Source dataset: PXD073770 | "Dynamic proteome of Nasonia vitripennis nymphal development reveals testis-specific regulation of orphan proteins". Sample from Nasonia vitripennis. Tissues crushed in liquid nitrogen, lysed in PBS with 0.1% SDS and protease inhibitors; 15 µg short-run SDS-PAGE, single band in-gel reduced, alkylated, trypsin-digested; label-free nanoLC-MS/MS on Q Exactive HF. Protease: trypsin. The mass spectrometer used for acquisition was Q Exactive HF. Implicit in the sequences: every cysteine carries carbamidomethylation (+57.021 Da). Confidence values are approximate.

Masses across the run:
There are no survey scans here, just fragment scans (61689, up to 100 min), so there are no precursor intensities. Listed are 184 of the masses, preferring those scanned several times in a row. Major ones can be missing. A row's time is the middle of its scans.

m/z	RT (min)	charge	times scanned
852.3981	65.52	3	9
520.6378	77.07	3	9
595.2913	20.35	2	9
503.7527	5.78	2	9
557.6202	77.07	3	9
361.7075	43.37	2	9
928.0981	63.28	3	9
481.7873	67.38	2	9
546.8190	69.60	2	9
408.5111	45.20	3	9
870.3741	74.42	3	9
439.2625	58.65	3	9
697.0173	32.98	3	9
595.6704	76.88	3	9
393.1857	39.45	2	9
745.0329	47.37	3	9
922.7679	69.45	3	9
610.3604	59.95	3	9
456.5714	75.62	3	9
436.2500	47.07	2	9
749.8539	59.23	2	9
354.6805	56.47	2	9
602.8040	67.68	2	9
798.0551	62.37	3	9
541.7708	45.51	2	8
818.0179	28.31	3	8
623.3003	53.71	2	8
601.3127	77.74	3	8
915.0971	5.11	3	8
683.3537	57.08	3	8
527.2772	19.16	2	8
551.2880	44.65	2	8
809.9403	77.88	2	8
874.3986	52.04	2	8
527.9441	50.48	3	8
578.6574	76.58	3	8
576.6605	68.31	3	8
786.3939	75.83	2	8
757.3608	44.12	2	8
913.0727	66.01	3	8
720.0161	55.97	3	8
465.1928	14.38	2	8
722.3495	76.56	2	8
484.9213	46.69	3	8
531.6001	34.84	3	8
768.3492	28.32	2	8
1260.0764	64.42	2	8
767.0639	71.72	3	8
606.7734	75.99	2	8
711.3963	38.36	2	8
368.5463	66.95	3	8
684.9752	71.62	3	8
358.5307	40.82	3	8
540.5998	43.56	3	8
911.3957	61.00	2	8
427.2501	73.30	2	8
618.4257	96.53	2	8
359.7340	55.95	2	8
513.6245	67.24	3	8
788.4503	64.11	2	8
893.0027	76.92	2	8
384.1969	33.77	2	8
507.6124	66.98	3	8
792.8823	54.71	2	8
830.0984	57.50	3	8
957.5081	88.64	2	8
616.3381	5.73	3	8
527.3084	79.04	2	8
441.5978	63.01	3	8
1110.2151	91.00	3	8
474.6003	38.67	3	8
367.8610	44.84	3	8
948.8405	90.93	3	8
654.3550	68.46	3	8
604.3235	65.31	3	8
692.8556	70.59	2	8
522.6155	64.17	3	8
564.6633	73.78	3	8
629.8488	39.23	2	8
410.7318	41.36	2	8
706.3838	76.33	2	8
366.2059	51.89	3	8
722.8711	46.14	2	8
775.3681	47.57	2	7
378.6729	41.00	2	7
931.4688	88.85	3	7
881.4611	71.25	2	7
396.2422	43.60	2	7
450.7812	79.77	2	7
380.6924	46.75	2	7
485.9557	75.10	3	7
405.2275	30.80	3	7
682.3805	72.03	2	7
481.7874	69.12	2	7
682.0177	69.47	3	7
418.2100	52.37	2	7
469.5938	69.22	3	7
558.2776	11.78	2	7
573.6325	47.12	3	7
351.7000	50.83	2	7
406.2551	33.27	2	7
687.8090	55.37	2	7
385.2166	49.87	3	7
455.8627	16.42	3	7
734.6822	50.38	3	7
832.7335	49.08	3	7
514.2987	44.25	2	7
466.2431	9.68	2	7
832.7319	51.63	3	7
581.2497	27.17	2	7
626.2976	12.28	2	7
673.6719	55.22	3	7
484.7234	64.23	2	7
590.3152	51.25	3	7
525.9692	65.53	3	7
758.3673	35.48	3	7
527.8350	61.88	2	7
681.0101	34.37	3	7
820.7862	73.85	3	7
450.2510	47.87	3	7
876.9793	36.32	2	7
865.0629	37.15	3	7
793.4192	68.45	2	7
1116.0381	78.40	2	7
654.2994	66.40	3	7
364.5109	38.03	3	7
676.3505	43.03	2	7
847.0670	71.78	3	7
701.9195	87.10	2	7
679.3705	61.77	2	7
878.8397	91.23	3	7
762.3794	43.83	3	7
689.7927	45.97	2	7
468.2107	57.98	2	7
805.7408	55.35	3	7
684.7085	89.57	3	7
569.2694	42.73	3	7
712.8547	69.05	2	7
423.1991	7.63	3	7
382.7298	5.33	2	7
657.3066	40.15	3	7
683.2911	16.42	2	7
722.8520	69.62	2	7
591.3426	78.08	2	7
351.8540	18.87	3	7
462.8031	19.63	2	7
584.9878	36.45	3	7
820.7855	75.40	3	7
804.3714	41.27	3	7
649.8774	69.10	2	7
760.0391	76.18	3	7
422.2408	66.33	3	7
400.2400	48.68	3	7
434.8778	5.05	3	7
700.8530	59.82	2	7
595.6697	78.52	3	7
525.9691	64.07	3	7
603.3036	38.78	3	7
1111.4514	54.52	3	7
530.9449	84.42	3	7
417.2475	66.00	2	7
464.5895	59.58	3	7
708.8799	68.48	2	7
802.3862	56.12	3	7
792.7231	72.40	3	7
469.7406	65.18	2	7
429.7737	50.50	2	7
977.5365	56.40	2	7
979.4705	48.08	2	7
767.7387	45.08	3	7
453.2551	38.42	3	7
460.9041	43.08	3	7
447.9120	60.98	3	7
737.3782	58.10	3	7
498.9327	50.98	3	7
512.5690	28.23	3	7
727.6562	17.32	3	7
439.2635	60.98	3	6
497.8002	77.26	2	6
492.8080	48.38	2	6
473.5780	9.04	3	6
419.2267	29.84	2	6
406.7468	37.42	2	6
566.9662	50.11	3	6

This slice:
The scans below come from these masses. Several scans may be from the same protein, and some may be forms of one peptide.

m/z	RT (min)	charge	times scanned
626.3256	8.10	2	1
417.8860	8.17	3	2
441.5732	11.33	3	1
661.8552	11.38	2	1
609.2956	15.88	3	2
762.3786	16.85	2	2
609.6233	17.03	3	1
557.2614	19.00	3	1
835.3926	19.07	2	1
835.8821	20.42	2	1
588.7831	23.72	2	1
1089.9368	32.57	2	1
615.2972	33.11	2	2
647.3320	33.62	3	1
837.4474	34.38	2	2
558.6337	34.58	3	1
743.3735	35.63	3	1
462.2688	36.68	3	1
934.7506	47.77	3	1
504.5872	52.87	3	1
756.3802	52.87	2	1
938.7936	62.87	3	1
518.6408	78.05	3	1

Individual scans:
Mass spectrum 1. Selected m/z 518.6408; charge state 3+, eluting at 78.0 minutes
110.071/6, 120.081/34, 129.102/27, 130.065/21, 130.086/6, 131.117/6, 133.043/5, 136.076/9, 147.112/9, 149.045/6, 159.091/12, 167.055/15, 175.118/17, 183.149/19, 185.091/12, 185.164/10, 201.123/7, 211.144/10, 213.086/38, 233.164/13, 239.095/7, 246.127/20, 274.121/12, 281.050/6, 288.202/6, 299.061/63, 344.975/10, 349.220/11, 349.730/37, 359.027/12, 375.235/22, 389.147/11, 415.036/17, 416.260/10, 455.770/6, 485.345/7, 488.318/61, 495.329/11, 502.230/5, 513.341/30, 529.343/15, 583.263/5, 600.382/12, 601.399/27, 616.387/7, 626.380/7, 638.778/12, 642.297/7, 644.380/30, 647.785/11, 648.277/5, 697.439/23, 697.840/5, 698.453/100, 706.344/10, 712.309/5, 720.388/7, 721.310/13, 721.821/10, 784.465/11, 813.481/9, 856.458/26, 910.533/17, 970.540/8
Matches:
1. KLASIMPDPLLSLR, confident, 99%
Annotated peaks: [(175.12, "y1"), (288.20, "y2"), (349.73, "y6²⁺"), (375.24, "y3"), (455.77, "y8²⁺"), (485.35, "a5"), (488.32, "y4"), (495.33, "b5-H2O"), (513.34, "b5"), (601.40, "y5"), (616.39, "a6"), (644.38, "b6"), (698.45, "y6"), (813.48, "y7"), (856.46, "b8"), (910.53, "y8")]

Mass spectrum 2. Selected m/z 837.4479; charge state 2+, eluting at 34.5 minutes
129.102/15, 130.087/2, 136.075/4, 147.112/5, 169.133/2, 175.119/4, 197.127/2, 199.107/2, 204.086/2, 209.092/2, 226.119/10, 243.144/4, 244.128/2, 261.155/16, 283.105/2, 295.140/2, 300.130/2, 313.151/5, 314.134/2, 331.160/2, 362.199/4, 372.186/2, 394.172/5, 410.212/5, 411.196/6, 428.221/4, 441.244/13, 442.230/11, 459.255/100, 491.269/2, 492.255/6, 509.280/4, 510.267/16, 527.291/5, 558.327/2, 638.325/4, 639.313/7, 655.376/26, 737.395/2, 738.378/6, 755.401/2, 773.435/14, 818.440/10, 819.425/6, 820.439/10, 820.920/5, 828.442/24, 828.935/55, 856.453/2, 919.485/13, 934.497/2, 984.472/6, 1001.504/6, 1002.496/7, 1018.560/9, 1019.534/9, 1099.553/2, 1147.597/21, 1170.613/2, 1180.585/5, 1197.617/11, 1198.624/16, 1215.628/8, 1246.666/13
Matches:
1. QGNKVEVTYPVPTNK, confident, 99%
Annotated peaks: [(129.10, "y1-H2O"), (130.09, "y1-NH3"), (136.08, "imm. Y"), (147.11, "y1"), (169.13, "int PV-CO"), (197.13, "int PV"), (199.11, "int PT"), (243.14, "y2-H2O"), (244.13, "y2-NH3"), (261.16, "y2"), (283.11, "b3-NH3"), (295.14, "int PTN-H2O"), (300.13, "b3"), (313.15, "int PTN"), (362.20, "y3"), (410.21, "b4-H2O"), (411.20, "b4-NH3"), (428.22, "b4"), (441.24, "y4-H2O"), (442.23, "y4-NH3"), (459.26, "y4"), (509.28, "b5-H2O"), (510.27, "b9²⁺"), (527.29, "b5"), (558.33, "y5"), (638.33, "b6-H2O"), (639.31, "b6-NH3"), (655.38, "y6"), (737.40, "b7-H2O"), (738.38, "b7-NH3"), (755.40, "b7"), (818.44, "y7"), (828.44, "precursor-H2O²⁺"), (828.94, "precursor-NH3²⁺"), (856.45, "b8"), (919.49, "y8"), (1001.50, "b9-H2O"), (1002.50, "b9-NH3"), (1018.56, "y9"), (1099.55, "b10-NH3"), (1147.60, "y10"), (1197.62, "b11-H2O"), (1198.62, "b11-NH3"), (1215.63, "b11"), (1246.67, "y11")]

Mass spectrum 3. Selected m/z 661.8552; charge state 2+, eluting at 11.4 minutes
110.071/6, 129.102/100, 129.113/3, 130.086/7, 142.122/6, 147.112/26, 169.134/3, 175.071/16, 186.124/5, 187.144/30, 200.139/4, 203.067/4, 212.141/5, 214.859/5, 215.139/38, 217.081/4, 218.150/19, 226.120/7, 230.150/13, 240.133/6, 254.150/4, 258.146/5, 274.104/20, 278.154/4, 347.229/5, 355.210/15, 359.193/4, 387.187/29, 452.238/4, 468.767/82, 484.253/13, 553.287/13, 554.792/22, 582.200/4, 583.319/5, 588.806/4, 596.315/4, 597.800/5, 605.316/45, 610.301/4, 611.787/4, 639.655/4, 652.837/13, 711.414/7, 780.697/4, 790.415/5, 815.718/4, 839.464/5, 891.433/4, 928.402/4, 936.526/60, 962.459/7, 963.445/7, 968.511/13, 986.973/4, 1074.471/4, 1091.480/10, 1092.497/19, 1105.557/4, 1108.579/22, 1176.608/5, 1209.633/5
Matches:
1. ITGDPQKVEHAK, confident, 99%
Annotated peaks: [(110.07, "imm. H"), (129.10, "y1-H2O"), (130.09, "y1-NH3"), (147.11, "y1"), (187.14, "a2"), (200.14, "y2-H2O"), (215.14, "b2"), (218.15, "y2"), (226.12, "int PQ"), (254.15, "b3-H2O"), (274.10, "int TGD"), (355.21, "y3"), (359.19, "a4"), (387.19, "b4"), (468.77, "y8²⁺"), (484.25, "y4"), (553.29, "b10²⁺"), (554.79, "y10²⁺"), (583.32, "y5"), (588.81, "b11²⁺"), (596.32, "y11-H2O²⁺"), (605.32, "y11²⁺"), (711.41, "y6"), (839.46, "b8"), (936.53, "y8"), (968.51, "b9"), (1105.56, "b10"), (1108.58, "y10"), (1176.61, "b11"), (1209.63, "y11")]

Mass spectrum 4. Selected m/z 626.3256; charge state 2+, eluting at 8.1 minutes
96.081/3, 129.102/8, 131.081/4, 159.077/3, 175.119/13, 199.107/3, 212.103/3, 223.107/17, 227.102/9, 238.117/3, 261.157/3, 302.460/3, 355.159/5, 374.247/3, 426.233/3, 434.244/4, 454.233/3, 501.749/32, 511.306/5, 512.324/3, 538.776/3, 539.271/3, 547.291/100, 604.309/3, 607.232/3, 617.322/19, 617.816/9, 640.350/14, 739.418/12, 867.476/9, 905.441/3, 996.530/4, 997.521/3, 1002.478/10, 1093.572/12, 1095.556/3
Matches:
1. GTPEQVEHAKR, confident, 99%
Annotated peaks: [(131.08, "a2"), (159.08, "b2"), (175.12, "y1"), (199.11, "int TP"), (227.10, "int PE"), (238.12, "b3-H2O"), (355.16, "int PEQ"), (374.25, "y3"), (434.24, "y7²⁺"), (511.31, "y4"), (538.78, "y9-NH3²⁺"), (539.27, "b10²⁺"), (547.29, "y9²⁺"), (617.32, "precursor-H2O²⁺"), (617.82, "precursor-NH3²⁺"), (640.35, "y5"), (739.42, "y6"), (867.48, "y7"), (996.53, "y8"), (1093.57, "y9")]

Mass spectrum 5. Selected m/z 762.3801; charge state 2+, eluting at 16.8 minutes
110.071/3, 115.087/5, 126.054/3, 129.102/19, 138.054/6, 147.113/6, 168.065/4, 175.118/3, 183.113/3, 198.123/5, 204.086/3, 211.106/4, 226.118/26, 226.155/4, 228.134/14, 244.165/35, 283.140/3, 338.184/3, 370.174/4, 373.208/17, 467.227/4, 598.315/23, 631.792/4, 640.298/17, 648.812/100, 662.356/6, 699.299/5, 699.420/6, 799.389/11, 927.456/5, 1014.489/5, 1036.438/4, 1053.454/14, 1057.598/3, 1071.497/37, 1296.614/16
Matches:
1. INPQGSQSNPEQPK, confident, 98%
Annotated peaks: [(129.10, "y1-H2O"), (147.11, "y1"), (198.12, "int PQ-CO"), (211.11, "b2-NH3"), (226.12, "int PQ"), (226.16, "y2-H2O"), (228.13, "b2"), (244.17, "y2"), (283.14, "int PQG"), (370.17, "int PQGS"), (598.32, "y5"), (640.30, "y12-NH3²⁺"), (648.81, "y12²⁺"), (799.39, "y7"), (927.46, "y8"), (1014.49, "y9"), (1071.50, "y10"), (1296.61, "y12")]

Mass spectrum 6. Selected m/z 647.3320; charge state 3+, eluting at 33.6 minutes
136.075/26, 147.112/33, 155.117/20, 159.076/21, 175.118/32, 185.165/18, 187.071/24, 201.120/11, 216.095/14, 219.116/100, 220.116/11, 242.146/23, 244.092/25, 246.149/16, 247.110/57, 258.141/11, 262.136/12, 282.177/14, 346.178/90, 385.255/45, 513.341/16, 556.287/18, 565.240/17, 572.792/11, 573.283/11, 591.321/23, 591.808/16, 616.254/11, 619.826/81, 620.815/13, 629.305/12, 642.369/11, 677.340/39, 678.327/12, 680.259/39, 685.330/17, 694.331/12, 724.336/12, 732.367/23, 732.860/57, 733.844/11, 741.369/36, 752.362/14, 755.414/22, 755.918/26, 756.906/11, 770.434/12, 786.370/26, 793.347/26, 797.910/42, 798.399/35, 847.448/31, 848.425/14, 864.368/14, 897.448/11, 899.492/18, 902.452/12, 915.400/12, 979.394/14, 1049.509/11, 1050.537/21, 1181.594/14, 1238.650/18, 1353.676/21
Matches:
1. M(+15.99)VVIQDGPGQEQEKPLR, fairly confident, 90%
Annotated peaks: [(175.12, "y1"), (216.10, "int QD-CO"), (219.12, "a2"), (244.09, "int QD"), (247.11, "b2"), (346.18, "b3"), (385.26, "y3"), (591.32, "y10²⁺"), (619.83, "y11²⁺"), (677.34, "y12²⁺"), (732.37, "y13-H2O²⁺"), (732.86, "y13-NH3²⁺"), (741.37, "y13²⁺"), (797.91, "y14²⁺"), (847.45, "y15²⁺"), (899.49, "y7"), (1238.65, "y11"), (1353.68, "y12")]

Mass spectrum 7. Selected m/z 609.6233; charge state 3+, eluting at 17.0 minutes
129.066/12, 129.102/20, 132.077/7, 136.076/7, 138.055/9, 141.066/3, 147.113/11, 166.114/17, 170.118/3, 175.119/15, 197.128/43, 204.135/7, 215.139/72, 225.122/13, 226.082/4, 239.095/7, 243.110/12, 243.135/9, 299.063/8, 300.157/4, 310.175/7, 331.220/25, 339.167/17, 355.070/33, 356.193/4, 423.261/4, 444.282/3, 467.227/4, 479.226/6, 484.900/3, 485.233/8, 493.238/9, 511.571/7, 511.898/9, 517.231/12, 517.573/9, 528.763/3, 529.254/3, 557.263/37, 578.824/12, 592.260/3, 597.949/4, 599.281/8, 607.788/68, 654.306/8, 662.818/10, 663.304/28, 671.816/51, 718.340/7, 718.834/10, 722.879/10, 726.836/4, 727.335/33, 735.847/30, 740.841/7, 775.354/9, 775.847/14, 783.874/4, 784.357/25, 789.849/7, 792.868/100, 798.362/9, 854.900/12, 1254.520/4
Matches:
1. EINQQTGAHCELDRR, confident, 99%
Annotated peaks: [(129.07, "int GA"), (166.11, "y2²⁺"), (175.12, "y1"), (215.14, "a2"), (225.12, "b2-H2O"), (243.11, "int NQ"), (243.14, "b2"), (331.22, "y2"), (339.17, "b3-H2O"), (356.19, "int INQ"), (467.23, "b4-H2O"), (485.23, "b4"), (493.24, "y7²⁺"), (557.26, "y9²⁺"), (599.28, "y10-NH3²⁺"), (607.79, "y10²⁺"), (662.82, "y11-H2O²⁺"), (663.30, "y11-NH3²⁺"), (671.82, "y11²⁺"), (726.84, "y12-H2O²⁺"), (727.34, "y12-NH3²⁺"), (735.85, "y12²⁺"), (784.36, "y13-NH3²⁺"), (792.87, "y13²⁺")]

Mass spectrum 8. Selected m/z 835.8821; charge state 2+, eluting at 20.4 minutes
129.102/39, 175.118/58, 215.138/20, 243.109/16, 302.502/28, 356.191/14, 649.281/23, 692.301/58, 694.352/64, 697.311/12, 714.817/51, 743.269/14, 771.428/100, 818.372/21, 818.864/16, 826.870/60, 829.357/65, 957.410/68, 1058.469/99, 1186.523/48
Matches:
1. EINQQTGAHCELDR, confident, 99%
Annotated peaks: [(175.12, "y1"), (215.14, "a2"), (243.11, "int NQ"), (356.19, "int INQ"), (649.28, "y11-NH3²⁺"), (692.30, "y5"), (697.31, "b6-NH3"), (714.82, "y12²⁺"), (826.87, "precursor-H2O²⁺"), (829.36, "y6"), (957.41, "y8"), (1058.47, "y9"), (1186.52, "y10")]

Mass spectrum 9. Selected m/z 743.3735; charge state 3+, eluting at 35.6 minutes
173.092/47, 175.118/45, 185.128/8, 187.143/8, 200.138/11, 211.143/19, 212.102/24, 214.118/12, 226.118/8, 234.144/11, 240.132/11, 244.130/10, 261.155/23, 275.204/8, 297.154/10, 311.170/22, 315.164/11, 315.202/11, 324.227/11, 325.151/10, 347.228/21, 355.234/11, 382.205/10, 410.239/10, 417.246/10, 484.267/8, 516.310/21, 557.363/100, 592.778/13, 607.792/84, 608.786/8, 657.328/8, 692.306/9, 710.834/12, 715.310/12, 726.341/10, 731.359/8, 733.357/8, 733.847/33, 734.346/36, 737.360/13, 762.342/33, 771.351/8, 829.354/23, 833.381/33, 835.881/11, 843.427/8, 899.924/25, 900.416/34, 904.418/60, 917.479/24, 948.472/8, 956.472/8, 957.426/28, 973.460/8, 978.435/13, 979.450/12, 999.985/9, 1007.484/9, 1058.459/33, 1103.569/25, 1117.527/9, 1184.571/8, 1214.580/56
Matches:
1. GGVTIKEINQQTGAHCELDR isolated at M+2, confident, 98%
Annotated peaks: [(175.12, "y1"), (214.12, "b3"), (297.15, "b4-H2O"), (315.16, "b4"), (410.24, "b5-H2O"), (692.31, "y5"), (762.34, "y13-H2O²⁺"), (771.35, "y13²⁺"), (829.35, "y6"), (835.88, "y14²⁺"), (899.92, "y15²⁺"), (900.42, "y7"), (956.47, "y16²⁺"), (957.43, "y8"), (1058.46, "y9")]

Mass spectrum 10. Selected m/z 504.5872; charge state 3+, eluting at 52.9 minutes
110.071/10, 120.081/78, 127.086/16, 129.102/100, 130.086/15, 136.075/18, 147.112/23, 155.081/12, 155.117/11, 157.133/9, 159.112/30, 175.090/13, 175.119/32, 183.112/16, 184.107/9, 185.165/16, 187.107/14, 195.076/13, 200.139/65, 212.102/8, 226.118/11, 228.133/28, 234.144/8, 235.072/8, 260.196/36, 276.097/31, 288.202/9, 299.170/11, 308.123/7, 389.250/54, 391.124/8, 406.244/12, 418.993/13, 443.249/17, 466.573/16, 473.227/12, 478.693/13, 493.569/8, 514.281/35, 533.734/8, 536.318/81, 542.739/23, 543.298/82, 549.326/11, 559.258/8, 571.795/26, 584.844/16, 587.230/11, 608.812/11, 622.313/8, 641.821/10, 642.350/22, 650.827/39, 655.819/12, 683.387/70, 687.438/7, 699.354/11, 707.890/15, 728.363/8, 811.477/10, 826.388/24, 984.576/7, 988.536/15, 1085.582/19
Matches:
1. NPGTDTDKFFTIR, confident, 99%
Annotated peaks: [(120.08, "imm. F"), (175.12, "y1"), (184.11, "a2"), (195.08, "b2-NH3"), (212.10, "b2"), (288.20, "y2"), (389.25, "y3"), (406.24, "y6²⁺"), (466.57, "y12³⁺"), (514.28, "y8²⁺"), (536.32, "y4"), (571.80, "y9²⁺"), (587.23, "int PGTDTD"), (622.31, "y10²⁺"), (641.82, "y11-H2O²⁺"), (650.83, "y11²⁺"), (683.39, "y5"), (699.35, "y12²⁺"), (811.48, "y6")]

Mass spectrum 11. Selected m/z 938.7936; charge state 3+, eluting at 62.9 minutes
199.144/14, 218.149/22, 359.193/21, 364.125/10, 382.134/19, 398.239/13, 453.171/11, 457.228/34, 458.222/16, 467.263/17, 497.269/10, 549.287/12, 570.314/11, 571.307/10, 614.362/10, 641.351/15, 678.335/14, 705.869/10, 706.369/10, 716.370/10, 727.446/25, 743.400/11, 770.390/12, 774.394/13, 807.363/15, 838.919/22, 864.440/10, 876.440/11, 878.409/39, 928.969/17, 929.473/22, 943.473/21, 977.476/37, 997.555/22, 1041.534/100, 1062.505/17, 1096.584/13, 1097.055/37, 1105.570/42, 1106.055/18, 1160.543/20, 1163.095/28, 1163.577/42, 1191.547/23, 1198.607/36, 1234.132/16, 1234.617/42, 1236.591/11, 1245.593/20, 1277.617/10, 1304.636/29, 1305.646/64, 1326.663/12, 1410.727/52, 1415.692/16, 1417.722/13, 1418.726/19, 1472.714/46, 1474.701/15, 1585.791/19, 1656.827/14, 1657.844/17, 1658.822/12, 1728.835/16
Matches:
1. GNSSAADQPVSAAALGGICNEDIRVPDK isolated at M+2, fairly confident, 95%
Annotated peaks: [(359.19, "y3"), (497.27, "int PVSAAA"), (614.36, "y5"), (727.45, "y6"), (864.44, "y16²⁺"), (943.47, "y18²⁺"), (1041.53, "y20²⁺"), (1097.06, "y21-NH3²⁺"), (1105.57, "y21²⁺"), (1163.10, "y22²⁺"), (1198.61, "y23²⁺"), (1234.13, "y24²⁺"), (1245.59, "y10"), (1277.62, "y25²⁺"), (1415.69, "y12"), (1472.71, "y13"), (1585.79, "y14"), (1656.83, "y15"), (1657.84, "y15 isotope")]

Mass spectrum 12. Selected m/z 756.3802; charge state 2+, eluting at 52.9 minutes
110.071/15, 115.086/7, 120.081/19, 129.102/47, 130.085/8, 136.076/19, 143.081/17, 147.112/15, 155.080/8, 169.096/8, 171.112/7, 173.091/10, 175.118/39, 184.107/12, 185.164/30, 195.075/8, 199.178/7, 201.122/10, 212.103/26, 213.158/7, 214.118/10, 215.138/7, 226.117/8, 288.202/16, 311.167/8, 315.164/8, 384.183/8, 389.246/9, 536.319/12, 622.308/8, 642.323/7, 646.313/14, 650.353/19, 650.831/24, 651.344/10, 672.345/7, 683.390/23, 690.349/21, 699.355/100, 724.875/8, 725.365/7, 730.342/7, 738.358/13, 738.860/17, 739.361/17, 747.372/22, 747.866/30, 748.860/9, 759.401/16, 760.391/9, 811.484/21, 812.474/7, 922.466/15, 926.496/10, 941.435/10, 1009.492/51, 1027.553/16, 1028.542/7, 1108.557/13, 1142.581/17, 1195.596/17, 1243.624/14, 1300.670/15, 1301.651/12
Same neutral mass as scan 10, at another charge and at about the same time. Recurring here: that scan's y2, y3, y4, y5, y6, y10²⁺, y11²⁺ and y12²⁺.
Matches:
1. NPGTDTDKFFTIR, confident, 99%
Annotated peaks: [(120.08, "imm. F"), (155.08, "int PG"), (175.12, "y1"), (184.11, "a2"), (195.08, "b2-NH3"), (212.10, "b2"), (215.14, "int TI"), (288.20, "y2"), (389.25, "y3"), (536.32, "y4"), (622.31, "y10²⁺"), (642.32, "y11-NH3²⁺"), (650.83, "y11²⁺"), (683.39, "y5"), (690.35, "y12-H2O²⁺"), (699.36, "y12²⁺"), (747.37, "precursor-H2O²⁺"), (747.87, "precursor-NH3²⁺"), (811.48, "y6"), (926.50, "y7"), (1027.55, "y8"), (1142.58, "y9"), (1243.62, "y10"), (1300.67, "y11")]
Likely co-fragmented peptide: AAATSVSYLNDEIR/2 at m/z 755.39, with b2 143.08, b3 214.12, b4 315.16, y5 646.31, y6 759.40, y7 922.47, y8 1009.49, y9 1108.56, y10 1195.60

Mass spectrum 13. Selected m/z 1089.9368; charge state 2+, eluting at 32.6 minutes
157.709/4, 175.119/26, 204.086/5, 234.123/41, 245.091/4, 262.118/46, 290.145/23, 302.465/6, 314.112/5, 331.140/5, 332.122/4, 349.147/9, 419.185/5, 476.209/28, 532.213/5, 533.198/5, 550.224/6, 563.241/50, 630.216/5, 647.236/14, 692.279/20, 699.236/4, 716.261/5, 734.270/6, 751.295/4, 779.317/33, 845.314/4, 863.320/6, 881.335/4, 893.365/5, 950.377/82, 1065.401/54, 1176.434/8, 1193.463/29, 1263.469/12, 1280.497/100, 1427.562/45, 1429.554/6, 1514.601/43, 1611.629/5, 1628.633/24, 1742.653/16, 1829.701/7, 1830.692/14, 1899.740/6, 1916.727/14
Matches:
1. NFSSNNSFSQDGNSESGEDR isolated at M+1, confident, 99%
Annotated peaks: [(175.12, "y1"), (234.12, "a2"), (245.09, "b2-NH3"), (262.12, "b2"), (290.15, "y2"), (331.14, "b3-H2O"), (332.12, "b3-NH3"), (349.15, "b3"), (419.19, "y3"), (476.21, "y4"), (532.21, "b5-H2O"), (533.20, "y10²⁺"), (550.22, "b5"), (563.24, "y5"), (647.24, "b6-NH3"), (692.28, "y6"), (734.27, "b7-NH3"), (751.30, "b7"), (779.32, "y7"), (863.32, "y16-NH3²⁺"), (881.34, "b8-NH3"), (893.37, "y8"), (950.38, "y9"), (1065.40, "y10"), (1176.43, "y11-NH3"), (1193.46, "y11"), (1263.47, "y12-NH3"), (1280.50, "y12"), (1427.56, "y13"), (1514.60, "y14"), (1611.63, "y15-NH3"), (1628.63, "y15"), (1742.65, "y16"), (1829.70, "y17"), (1830.69, "y17 isotope"), (1899.74, "y18-NH3"), (1916.73, "y18")]

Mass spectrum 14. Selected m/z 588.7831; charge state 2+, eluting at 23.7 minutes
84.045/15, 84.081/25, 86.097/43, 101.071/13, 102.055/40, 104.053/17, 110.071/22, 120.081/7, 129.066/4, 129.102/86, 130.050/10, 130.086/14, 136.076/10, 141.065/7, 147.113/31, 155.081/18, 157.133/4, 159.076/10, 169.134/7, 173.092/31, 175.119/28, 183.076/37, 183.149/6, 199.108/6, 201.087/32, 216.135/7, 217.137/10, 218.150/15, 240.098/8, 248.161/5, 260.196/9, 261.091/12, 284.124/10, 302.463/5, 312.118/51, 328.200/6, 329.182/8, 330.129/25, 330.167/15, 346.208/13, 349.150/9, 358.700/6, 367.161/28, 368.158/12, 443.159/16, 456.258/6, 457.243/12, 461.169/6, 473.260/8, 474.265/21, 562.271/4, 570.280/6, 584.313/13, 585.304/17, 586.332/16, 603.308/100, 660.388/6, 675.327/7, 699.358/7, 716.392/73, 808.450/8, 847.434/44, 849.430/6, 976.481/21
Matches:
1. EAEMIEQQAK, confident, 99%
Annotated peaks: [(84.05, "imm. E-H2O"), (84.08, "imm. K-NH3"), (86.10, "imm. L/I"), (101.07, "imm. Q"), (102.06, "a1"), (104.05, "imm. M"), (129.10, "y1-H2O"), (130.09, "y1-NH3"), (147.11, "y1"), (173.09, "a2"), (183.08, "b2-H2O"), (201.09, "b2"), (218.15, "y2"), (261.09, "int EM"), (312.12, "b3-H2O"), (328.20, "y3-H2O"), (329.18, "y3-NH3"), (330.13, "b3"), (346.21, "y3"), (358.70, "y6²⁺"), (443.16, "b4-H2O"), (456.26, "y4-H2O"), (457.24, "y4-NH3"), (461.17, "b4"), (474.27, "y4"), (585.30, "y5-H2O"), (603.31, "y5"), (716.39, "y6"), (847.43, "y7"), (976.48, "y8")]

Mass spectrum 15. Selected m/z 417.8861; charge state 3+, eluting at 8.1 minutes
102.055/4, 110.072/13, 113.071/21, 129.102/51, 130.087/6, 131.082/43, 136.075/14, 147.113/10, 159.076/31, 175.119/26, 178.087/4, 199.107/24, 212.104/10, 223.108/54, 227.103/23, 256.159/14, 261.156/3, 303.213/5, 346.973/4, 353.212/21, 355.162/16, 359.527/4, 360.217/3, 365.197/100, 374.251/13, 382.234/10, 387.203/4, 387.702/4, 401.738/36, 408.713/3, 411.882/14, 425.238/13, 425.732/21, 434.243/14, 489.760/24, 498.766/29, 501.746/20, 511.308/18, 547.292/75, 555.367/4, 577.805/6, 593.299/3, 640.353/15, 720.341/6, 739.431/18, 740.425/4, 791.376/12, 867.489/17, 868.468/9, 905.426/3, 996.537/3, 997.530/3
The same neutral mass as scan 4, in a different charge state and at about the same time. Recurring here: that scan's y3, y4, y5, y6, y7, y7²⁺, y8 and y9²⁺.
Matches:
1. GTPEQVEHAKR, confident, 99%
Annotated peaks: [(102.06, "imm. E"), (110.07, "imm. H"), (131.08, "a2"), (159.08, "b2"), (175.12, "y1"), (199.11, "int TP"), (227.10, "int PE"), (256.16, "y4²⁺"), (303.21, "y2"), (355.16, "int PEQ"), (365.20, "y9³⁺"), (374.25, "y3"), (411.88, "precursor-H2O³⁺"), (425.24, "y7-H2O²⁺"), (425.73, "y7-NH3²⁺"), (434.24, "y7²⁺"), (489.76, "y8-H2O²⁺"), (498.77, "y8²⁺"), (511.31, "y4"), (547.29, "y9²⁺"), (640.35, "y5"), (739.43, "y6"), (867.49, "y7"), (996.54, "y8")]

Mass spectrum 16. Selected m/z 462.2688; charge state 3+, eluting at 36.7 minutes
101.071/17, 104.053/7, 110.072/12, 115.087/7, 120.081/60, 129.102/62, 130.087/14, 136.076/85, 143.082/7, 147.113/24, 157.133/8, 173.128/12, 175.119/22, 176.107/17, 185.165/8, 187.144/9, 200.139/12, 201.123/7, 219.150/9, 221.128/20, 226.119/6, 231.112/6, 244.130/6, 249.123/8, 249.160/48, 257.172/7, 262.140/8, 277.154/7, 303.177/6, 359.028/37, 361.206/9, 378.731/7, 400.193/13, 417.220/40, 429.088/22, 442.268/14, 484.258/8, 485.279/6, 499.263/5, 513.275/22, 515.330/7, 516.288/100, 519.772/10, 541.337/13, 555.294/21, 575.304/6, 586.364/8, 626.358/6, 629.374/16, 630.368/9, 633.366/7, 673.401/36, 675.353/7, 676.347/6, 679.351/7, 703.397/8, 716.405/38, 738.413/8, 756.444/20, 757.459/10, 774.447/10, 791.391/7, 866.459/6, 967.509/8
Matches:
1. AKELVQSIVNQR, confident, 99%
Annotated peaks: [(101.07, "imm. Q"), (175.12, "y1"), (200.14, "b2"), (303.18, "y2"), (400.19, "y3-NH3"), (417.22, "y3"), (442.27, "b4"), (499.26, "y4-NH3"), (516.29, "y4"), (541.34, "b5"), (629.37, "y5"), (716.41, "y6"), (738.41, "b7-H2O")]

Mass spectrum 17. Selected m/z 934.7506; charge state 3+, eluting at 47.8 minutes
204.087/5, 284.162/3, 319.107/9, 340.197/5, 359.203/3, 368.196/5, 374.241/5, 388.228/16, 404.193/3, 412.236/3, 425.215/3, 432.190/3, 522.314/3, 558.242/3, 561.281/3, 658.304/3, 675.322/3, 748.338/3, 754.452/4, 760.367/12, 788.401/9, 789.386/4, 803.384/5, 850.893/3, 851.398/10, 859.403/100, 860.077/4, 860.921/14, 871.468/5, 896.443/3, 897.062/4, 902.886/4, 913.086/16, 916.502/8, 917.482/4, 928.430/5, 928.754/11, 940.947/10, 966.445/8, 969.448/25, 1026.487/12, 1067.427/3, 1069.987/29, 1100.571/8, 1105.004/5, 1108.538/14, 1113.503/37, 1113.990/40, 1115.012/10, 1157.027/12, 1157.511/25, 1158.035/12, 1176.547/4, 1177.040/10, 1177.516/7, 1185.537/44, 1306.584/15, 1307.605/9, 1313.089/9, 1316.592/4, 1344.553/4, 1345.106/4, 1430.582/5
Matches:
1. LGGGM(+15.99)GSSSNGYPTGRPNEYGGWDVNR isolated at M+1, confident, 99%
Annotated peaks: [(319.11, "int GGGM(+15.99)"), (368.20, "b5-CH4SO"), (388.23, "y3"), (425.22, "b6-CH4SO"), (432.19, "b5"), (558.24, "b7-H2O"), (748.34, "b16²⁺"), (760.37, "y13²⁺"), (803.38, "y7"), (850.89, "y15-NH3²⁺"), (851.40, "y15-NH3²⁺ isotope"), (859.40, "y15²⁺"), (913.09, "precursor-CH4SO³⁺"), (928.43, "precursor-H2O³⁺"), (928.75, "precursor-NH3³⁺"), (940.95, "y16²⁺"), (966.45, "y8"), (969.45, "y17²⁺"), (1026.49, "y18²⁺"), (1067.43, "b12-NH3"), (1069.99, "y19²⁺"), (1105.00, "y20-NH3²⁺"), (1113.50, "y20²⁺"), (1157.03, "y21²⁺"), (1176.55, "y22-H2O²⁺"), (1177.04, "y22-H2O²⁺ isotope"), (1185.54, "y22²⁺"), (1306.58, "y11"), (1344.55, "y26²⁺")]

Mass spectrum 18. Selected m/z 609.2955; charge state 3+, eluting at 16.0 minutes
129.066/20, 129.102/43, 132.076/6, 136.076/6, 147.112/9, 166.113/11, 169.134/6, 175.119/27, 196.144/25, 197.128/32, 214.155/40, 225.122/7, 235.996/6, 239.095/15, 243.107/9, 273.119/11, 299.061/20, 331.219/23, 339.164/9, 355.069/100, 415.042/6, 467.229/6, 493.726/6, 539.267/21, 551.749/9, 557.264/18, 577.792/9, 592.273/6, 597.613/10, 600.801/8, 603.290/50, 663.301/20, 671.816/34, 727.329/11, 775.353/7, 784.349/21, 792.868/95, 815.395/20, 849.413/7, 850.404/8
Matches:
1. QINQQTGAHCELDRR, fairly confident, 90%
Annotated peaks: [(129.07, "int GA"), (166.11, "y2²⁺"), (175.12, "y1"), (214.16, "a2"), (225.12, "b2-NH3"), (243.11, "int NQ"), (331.22, "y2"), (339.16, "b3-NH3"), (467.23, "b4-NH3"), (557.26, "y9²⁺"), (603.29, "precursor-H2O³⁺"), (663.30, "y11-NH3²⁺"), (671.82, "y11²⁺"), (727.33, "y12-NH3²⁺"), (784.35, "y13-NH3²⁺"), (792.87, "y13²⁺"), (849.41, "y14²⁺")]

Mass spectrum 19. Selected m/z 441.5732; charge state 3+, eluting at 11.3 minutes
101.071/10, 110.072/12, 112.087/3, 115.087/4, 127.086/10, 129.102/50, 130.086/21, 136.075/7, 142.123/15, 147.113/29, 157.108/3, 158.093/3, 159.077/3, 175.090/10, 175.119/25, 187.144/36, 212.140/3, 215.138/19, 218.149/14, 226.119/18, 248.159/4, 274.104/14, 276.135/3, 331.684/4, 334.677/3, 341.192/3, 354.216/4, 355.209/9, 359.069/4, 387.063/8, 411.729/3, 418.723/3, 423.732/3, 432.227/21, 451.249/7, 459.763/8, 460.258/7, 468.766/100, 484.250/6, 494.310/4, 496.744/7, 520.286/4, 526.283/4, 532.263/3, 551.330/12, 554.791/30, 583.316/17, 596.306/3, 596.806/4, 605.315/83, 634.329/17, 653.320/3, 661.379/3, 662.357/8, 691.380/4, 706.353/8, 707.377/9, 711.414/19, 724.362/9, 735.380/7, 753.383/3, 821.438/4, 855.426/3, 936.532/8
The same neutral mass as scan 3, in a different charge state and at about the same time. Recurring here: scan 3's y2, y3, y5, y6, y8, y8²⁺, y10²⁺ and y11²⁺.
Matches:
1. ITGDPQKVEHAK, confident, 99%
Annotated peaks: [(101.07, "imm. Q"), (110.07, "imm. H"), (129.10, "y1-H2O"), (130.09, "y1-NH3"), (147.11, "y1"), (159.08, "int TG"), (187.14, "a2"), (215.14, "b2"), (218.15, "y2"), (226.12, "int PQ"), (274.10, "int TGD"), (354.22, "int PQK"), (355.21, "y3"), (459.76, "y8-H2O²⁺"), (460.26, "y8-NH3²⁺"), (468.77, "y8²⁺"), (526.28, "y9²⁺"), (554.79, "y10²⁺"), (583.32, "y5"), (596.31, "y11-H2O²⁺"), (596.81, "y11-NH3²⁺"), (605.32, "y11²⁺"), (711.41, "y6"), (936.53, "y8")]

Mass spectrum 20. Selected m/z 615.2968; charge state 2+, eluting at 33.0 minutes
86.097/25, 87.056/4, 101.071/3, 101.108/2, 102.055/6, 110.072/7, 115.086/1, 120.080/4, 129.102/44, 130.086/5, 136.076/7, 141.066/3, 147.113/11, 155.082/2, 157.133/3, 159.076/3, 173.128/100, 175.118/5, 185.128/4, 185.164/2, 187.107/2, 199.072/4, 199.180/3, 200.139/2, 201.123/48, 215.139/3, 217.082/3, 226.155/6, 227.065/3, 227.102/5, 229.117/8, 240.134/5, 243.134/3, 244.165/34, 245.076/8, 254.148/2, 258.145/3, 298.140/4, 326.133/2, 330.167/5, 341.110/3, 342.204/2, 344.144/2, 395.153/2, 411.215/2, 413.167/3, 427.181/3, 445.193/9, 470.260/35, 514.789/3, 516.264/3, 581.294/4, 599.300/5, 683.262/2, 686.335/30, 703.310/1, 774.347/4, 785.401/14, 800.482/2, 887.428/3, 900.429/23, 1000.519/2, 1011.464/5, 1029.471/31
Matches:
1. SLEDVSEPEPK, confident, 99%
Annotated peaks: [(86.10, "imm. L/I"), (101.11, "imm. K"), (102.06, "imm. E"), (129.10, "y1-H2O"), (130.09, "y1-NH3"), (147.11, "y1"), (173.13, "a2"), (187.11, "int VS"), (199.07, "int SE-H2O"), (201.12, "b2"), (215.14, "int LE-CO"), (217.08, "int SE"), (226.16, "y2-H2O"), (227.07, "int ED-H2O"), (227.10, "int EP"), (243.13, "int LE"), (244.17, "y2"), (245.08, "int ED"), (326.13, "int EDV-H2O"), (330.17, "b3"), (344.14, "int EDV"), (427.18, "b4-H2O"), (445.19, "b4"), (470.26, "y4"), (581.29, "y5-H2O"), (599.30, "y5"), (686.34, "y6"), (785.40, "y7"), (900.43, "y8"), (1011.46, "y9-H2O"), (1029.47, "y9")]

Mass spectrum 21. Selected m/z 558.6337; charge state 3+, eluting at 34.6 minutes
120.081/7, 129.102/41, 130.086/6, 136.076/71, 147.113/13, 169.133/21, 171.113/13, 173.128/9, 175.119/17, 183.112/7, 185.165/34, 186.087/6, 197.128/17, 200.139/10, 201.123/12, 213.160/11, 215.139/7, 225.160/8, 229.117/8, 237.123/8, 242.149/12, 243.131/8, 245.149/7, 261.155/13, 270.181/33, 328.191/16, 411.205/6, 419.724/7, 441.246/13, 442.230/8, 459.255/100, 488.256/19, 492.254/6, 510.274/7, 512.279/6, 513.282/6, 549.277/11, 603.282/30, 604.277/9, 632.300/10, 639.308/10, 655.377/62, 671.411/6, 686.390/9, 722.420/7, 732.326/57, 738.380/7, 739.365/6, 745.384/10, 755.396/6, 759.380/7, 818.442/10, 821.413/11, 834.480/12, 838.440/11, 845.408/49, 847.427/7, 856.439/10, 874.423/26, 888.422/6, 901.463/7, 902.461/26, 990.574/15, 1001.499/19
The same neutral mass as scan 2, in a different charge state and at about the same time. The peaks in common include scan 2's b7, y1, y2, y4, y6 and y7.
Matches:
1. QGNKVEVTYPVPTNK, confident, 99%
Annotated peaks: [(129.10, "y1-H2O"), (130.09, "y1-NH3"), (136.08, "imm. Y"), (147.11, "y1"), (169.13, "int PV-CO"), (173.13, "int VT-CO"), (183.11, "int VT-H2O"), (186.09, "b2"), (197.13, "int PV"), (201.12, "int VT"), (229.12, "int VE"), (261.16, "y2"), (328.19, "y6²⁺"), (419.72, "b8-H2O²⁺"), (441.25, "y4-H2O"), (442.23, "y4-NH3"), (459.26, "y4"), (639.31, "b6-NH3"), (655.38, "y6"), (738.38, "b7-NH3"), (755.40, "b7"), (818.44, "y7"), (838.44, "b8-H2O"), (902.46, "y8-NH3"), (1001.50, "b9-H2O")]
Likely co-fragmented peptide: LGVIEDAQNR/2 at m/z 557.80, with b2 171.11, y1 175.12, b3 270.18, y4 488.26, y5 603.28, y6 732.33, y7 845.41

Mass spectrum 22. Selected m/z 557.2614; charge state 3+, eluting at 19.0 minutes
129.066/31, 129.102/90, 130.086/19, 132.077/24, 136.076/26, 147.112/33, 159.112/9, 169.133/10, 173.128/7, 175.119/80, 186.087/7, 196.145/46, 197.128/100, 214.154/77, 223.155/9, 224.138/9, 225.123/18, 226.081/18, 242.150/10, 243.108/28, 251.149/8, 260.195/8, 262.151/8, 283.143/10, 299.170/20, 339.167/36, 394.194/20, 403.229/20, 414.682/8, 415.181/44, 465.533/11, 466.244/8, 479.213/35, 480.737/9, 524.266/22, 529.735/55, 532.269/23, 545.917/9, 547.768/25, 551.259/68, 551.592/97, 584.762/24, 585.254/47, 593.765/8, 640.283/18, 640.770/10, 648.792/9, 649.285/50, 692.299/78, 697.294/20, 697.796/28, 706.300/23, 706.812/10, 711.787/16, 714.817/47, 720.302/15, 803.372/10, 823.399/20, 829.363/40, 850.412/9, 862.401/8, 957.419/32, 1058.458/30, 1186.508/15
Against scan 18, this peptide measures about 156.10 Da lighter. Recurring here: scan 18's y1. Shifted by that mass, divided by the ion's charge: scan 18's y9²⁺ to 479.21 (y8²⁺ here), y11²⁺ to 593.77 (y10²⁺ here), y13²⁺ to 714.82 (y12²⁺ here).
Matches:
1. QINQQTGAHCELDR, confident, 99%
Annotated peaks: [(129.07, "int GA"), (175.12, "y1"), (214.15, "a2"), (224.14, "b2-H2O"), (225.12, "b2-NH3"), (242.15, "b2"), (243.11, "int NQ"), (339.17, "b3-NH3"), (403.23, "y3"), (415.18, "y6²⁺"), (466.24, "b4-H2O"), (479.21, "y8²⁺"), (480.74, "b9-H2O²⁺"), (529.74, "y9²⁺"), (532.27, "y4"), (551.26, "precursor-H2O³⁺"), (551.59, "precursor-NH3³⁺"), (584.76, "y10-H2O²⁺"), (585.25, "y10-NH3²⁺"), (593.77, "y10²⁺"), (648.79, "y11-H2O²⁺"), (649.29, "y11-NH3²⁺"), (692.30, "y5"), (706.30, "y12-NH3²⁺"), (714.82, "y12²⁺"), (823.40, "b8-H2O"), (829.36, "y6"), (957.42, "y8"), (1058.46, "y9"), (1186.51, "y10")]

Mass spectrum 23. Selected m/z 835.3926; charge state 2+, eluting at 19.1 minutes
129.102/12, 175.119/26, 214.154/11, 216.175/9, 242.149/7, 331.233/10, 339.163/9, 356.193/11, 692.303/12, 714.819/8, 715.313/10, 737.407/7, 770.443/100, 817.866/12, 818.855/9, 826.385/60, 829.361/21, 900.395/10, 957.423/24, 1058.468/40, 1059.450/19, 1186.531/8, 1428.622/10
The same neutral mass as scan 22, at another charge and at about the same time. Recurring here: that scan's b2, y1, y5, y6, y8, y9, y10 and y12²⁺.
Matches:
1. QINQQTGAHCELDR, confident, 99%
Annotated peaks: [(175.12, "y1"), (214.15, "a2"), (242.15, "b2"), (339.16, "b3-NH3"), (356.19, "b3"), (692.30, "y5"), (714.82, "y12²⁺"), (826.39, "precursor-H2O²⁺"), (829.36, "y6"), (900.40, "y7"), (957.42, "y8"), (1058.47, "y9"), (1186.53, "y10"), (1428.62, "y12")]

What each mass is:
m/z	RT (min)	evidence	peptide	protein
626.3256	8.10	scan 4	GTPEQVEHAKR	K Homology domain-containing protein (A0A7M7G4H1)
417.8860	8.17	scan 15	GTPEQVEHAKR	K Homology domain-containing protein (A0A7M7G4H1)
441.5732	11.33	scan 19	ITGDPQKVEHAK	K Homology domain-containing protein (A0A7M7G4H1)
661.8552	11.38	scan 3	ITGDPQKVEHAK	K Homology domain-containing protein (A0A7M7G4H1)
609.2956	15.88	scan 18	QINQQTGAHCELDRR	K Homology domain-containing protein (A0A7M7G4H1)
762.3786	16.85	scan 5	INPQGSQSNPEQPK	K Homology domain-containing protein (A0A7M7G4H1)
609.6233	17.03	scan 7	EINQQTGAHCELDRR	K Homology domain-containing protein (A0A7M7G4H1)
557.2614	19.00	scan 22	QINQQTGAHCELDR	K Homology domain-containing protein (A0A7M7G4H1)
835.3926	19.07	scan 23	QINQQTGAHCELDR	K Homology domain-containing protein (A0A7M7G4H1)
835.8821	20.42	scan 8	EINQQTGAHCELDR	K Homology domain-containing protein (A0A7M7G4H1)
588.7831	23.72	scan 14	EAEMIEQQAK	K Homology domain-containing protein (A0A7M7G4H1)
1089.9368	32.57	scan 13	NFSSNNSFSQDGNSESGEDR isolated at M+1	K Homology domain-containing protein (A0A7M7G4H1)
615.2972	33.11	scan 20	SLEDVSEPEPK	K Homology domain-containing protein (A0A7M7G4H1)
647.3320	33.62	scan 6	M(+15.99)VVIQDGPGQEQEKPLR	K Homology domain-containing protein (A0A7M7G4H1)
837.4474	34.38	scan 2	QGNKVEVTYPVPTNK	K Homology domain-containing protein (A0A7M7G4H1)
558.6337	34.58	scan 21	QGNKVEVTYPVPTNK	K Homology domain-containing protein (A0A7M7G4H1)
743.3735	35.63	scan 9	GGVTIKEINQQTGAHCELDR isolated at M+2	K Homology domain-containing protein (A0A7M7G4H1)
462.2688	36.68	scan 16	AKELVQSIVNQR	K Homology domain-containing protein (A0A7M7G4H1)
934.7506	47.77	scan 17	LGGGM(+15.99)GSSSNGYPTGRPNEYGGWDVNR isolated at M+1	K Homology domain-containing protein (A0A7M7G4H1)
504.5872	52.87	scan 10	NPGTDTDKFFTIR	K Homology domain-containing protein (A0A7M7G4H1)
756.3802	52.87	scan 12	NPGTDTDKFFTIR	K Homology domain-containing protein (A0A7M7G4H1)
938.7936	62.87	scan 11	GNSSAADQPVSAAALGGICNEDIRVPDK isolated at M+2	K Homology domain-containing protein (A0A7M7G4H1)
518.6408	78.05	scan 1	KLASIMPDPLLSLR	K Homology domain-containing protein (A0A7M7G4H1)

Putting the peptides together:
- Scans 1, 2, 3, 4, 5, 6, 7, 8, 9, 10, 11, 12, 13, 14, 15, 16, 17, 18, 19, 20, 21, 22 and 23: 18 peptides of K Homology domain-containing protein (A0A7M7G4H1). These scans cover residues 35-48, 51-103, 153-164, 233-261, 282-301, 345-389, 395-436, 450-464 and 571-580 of its 767 residues.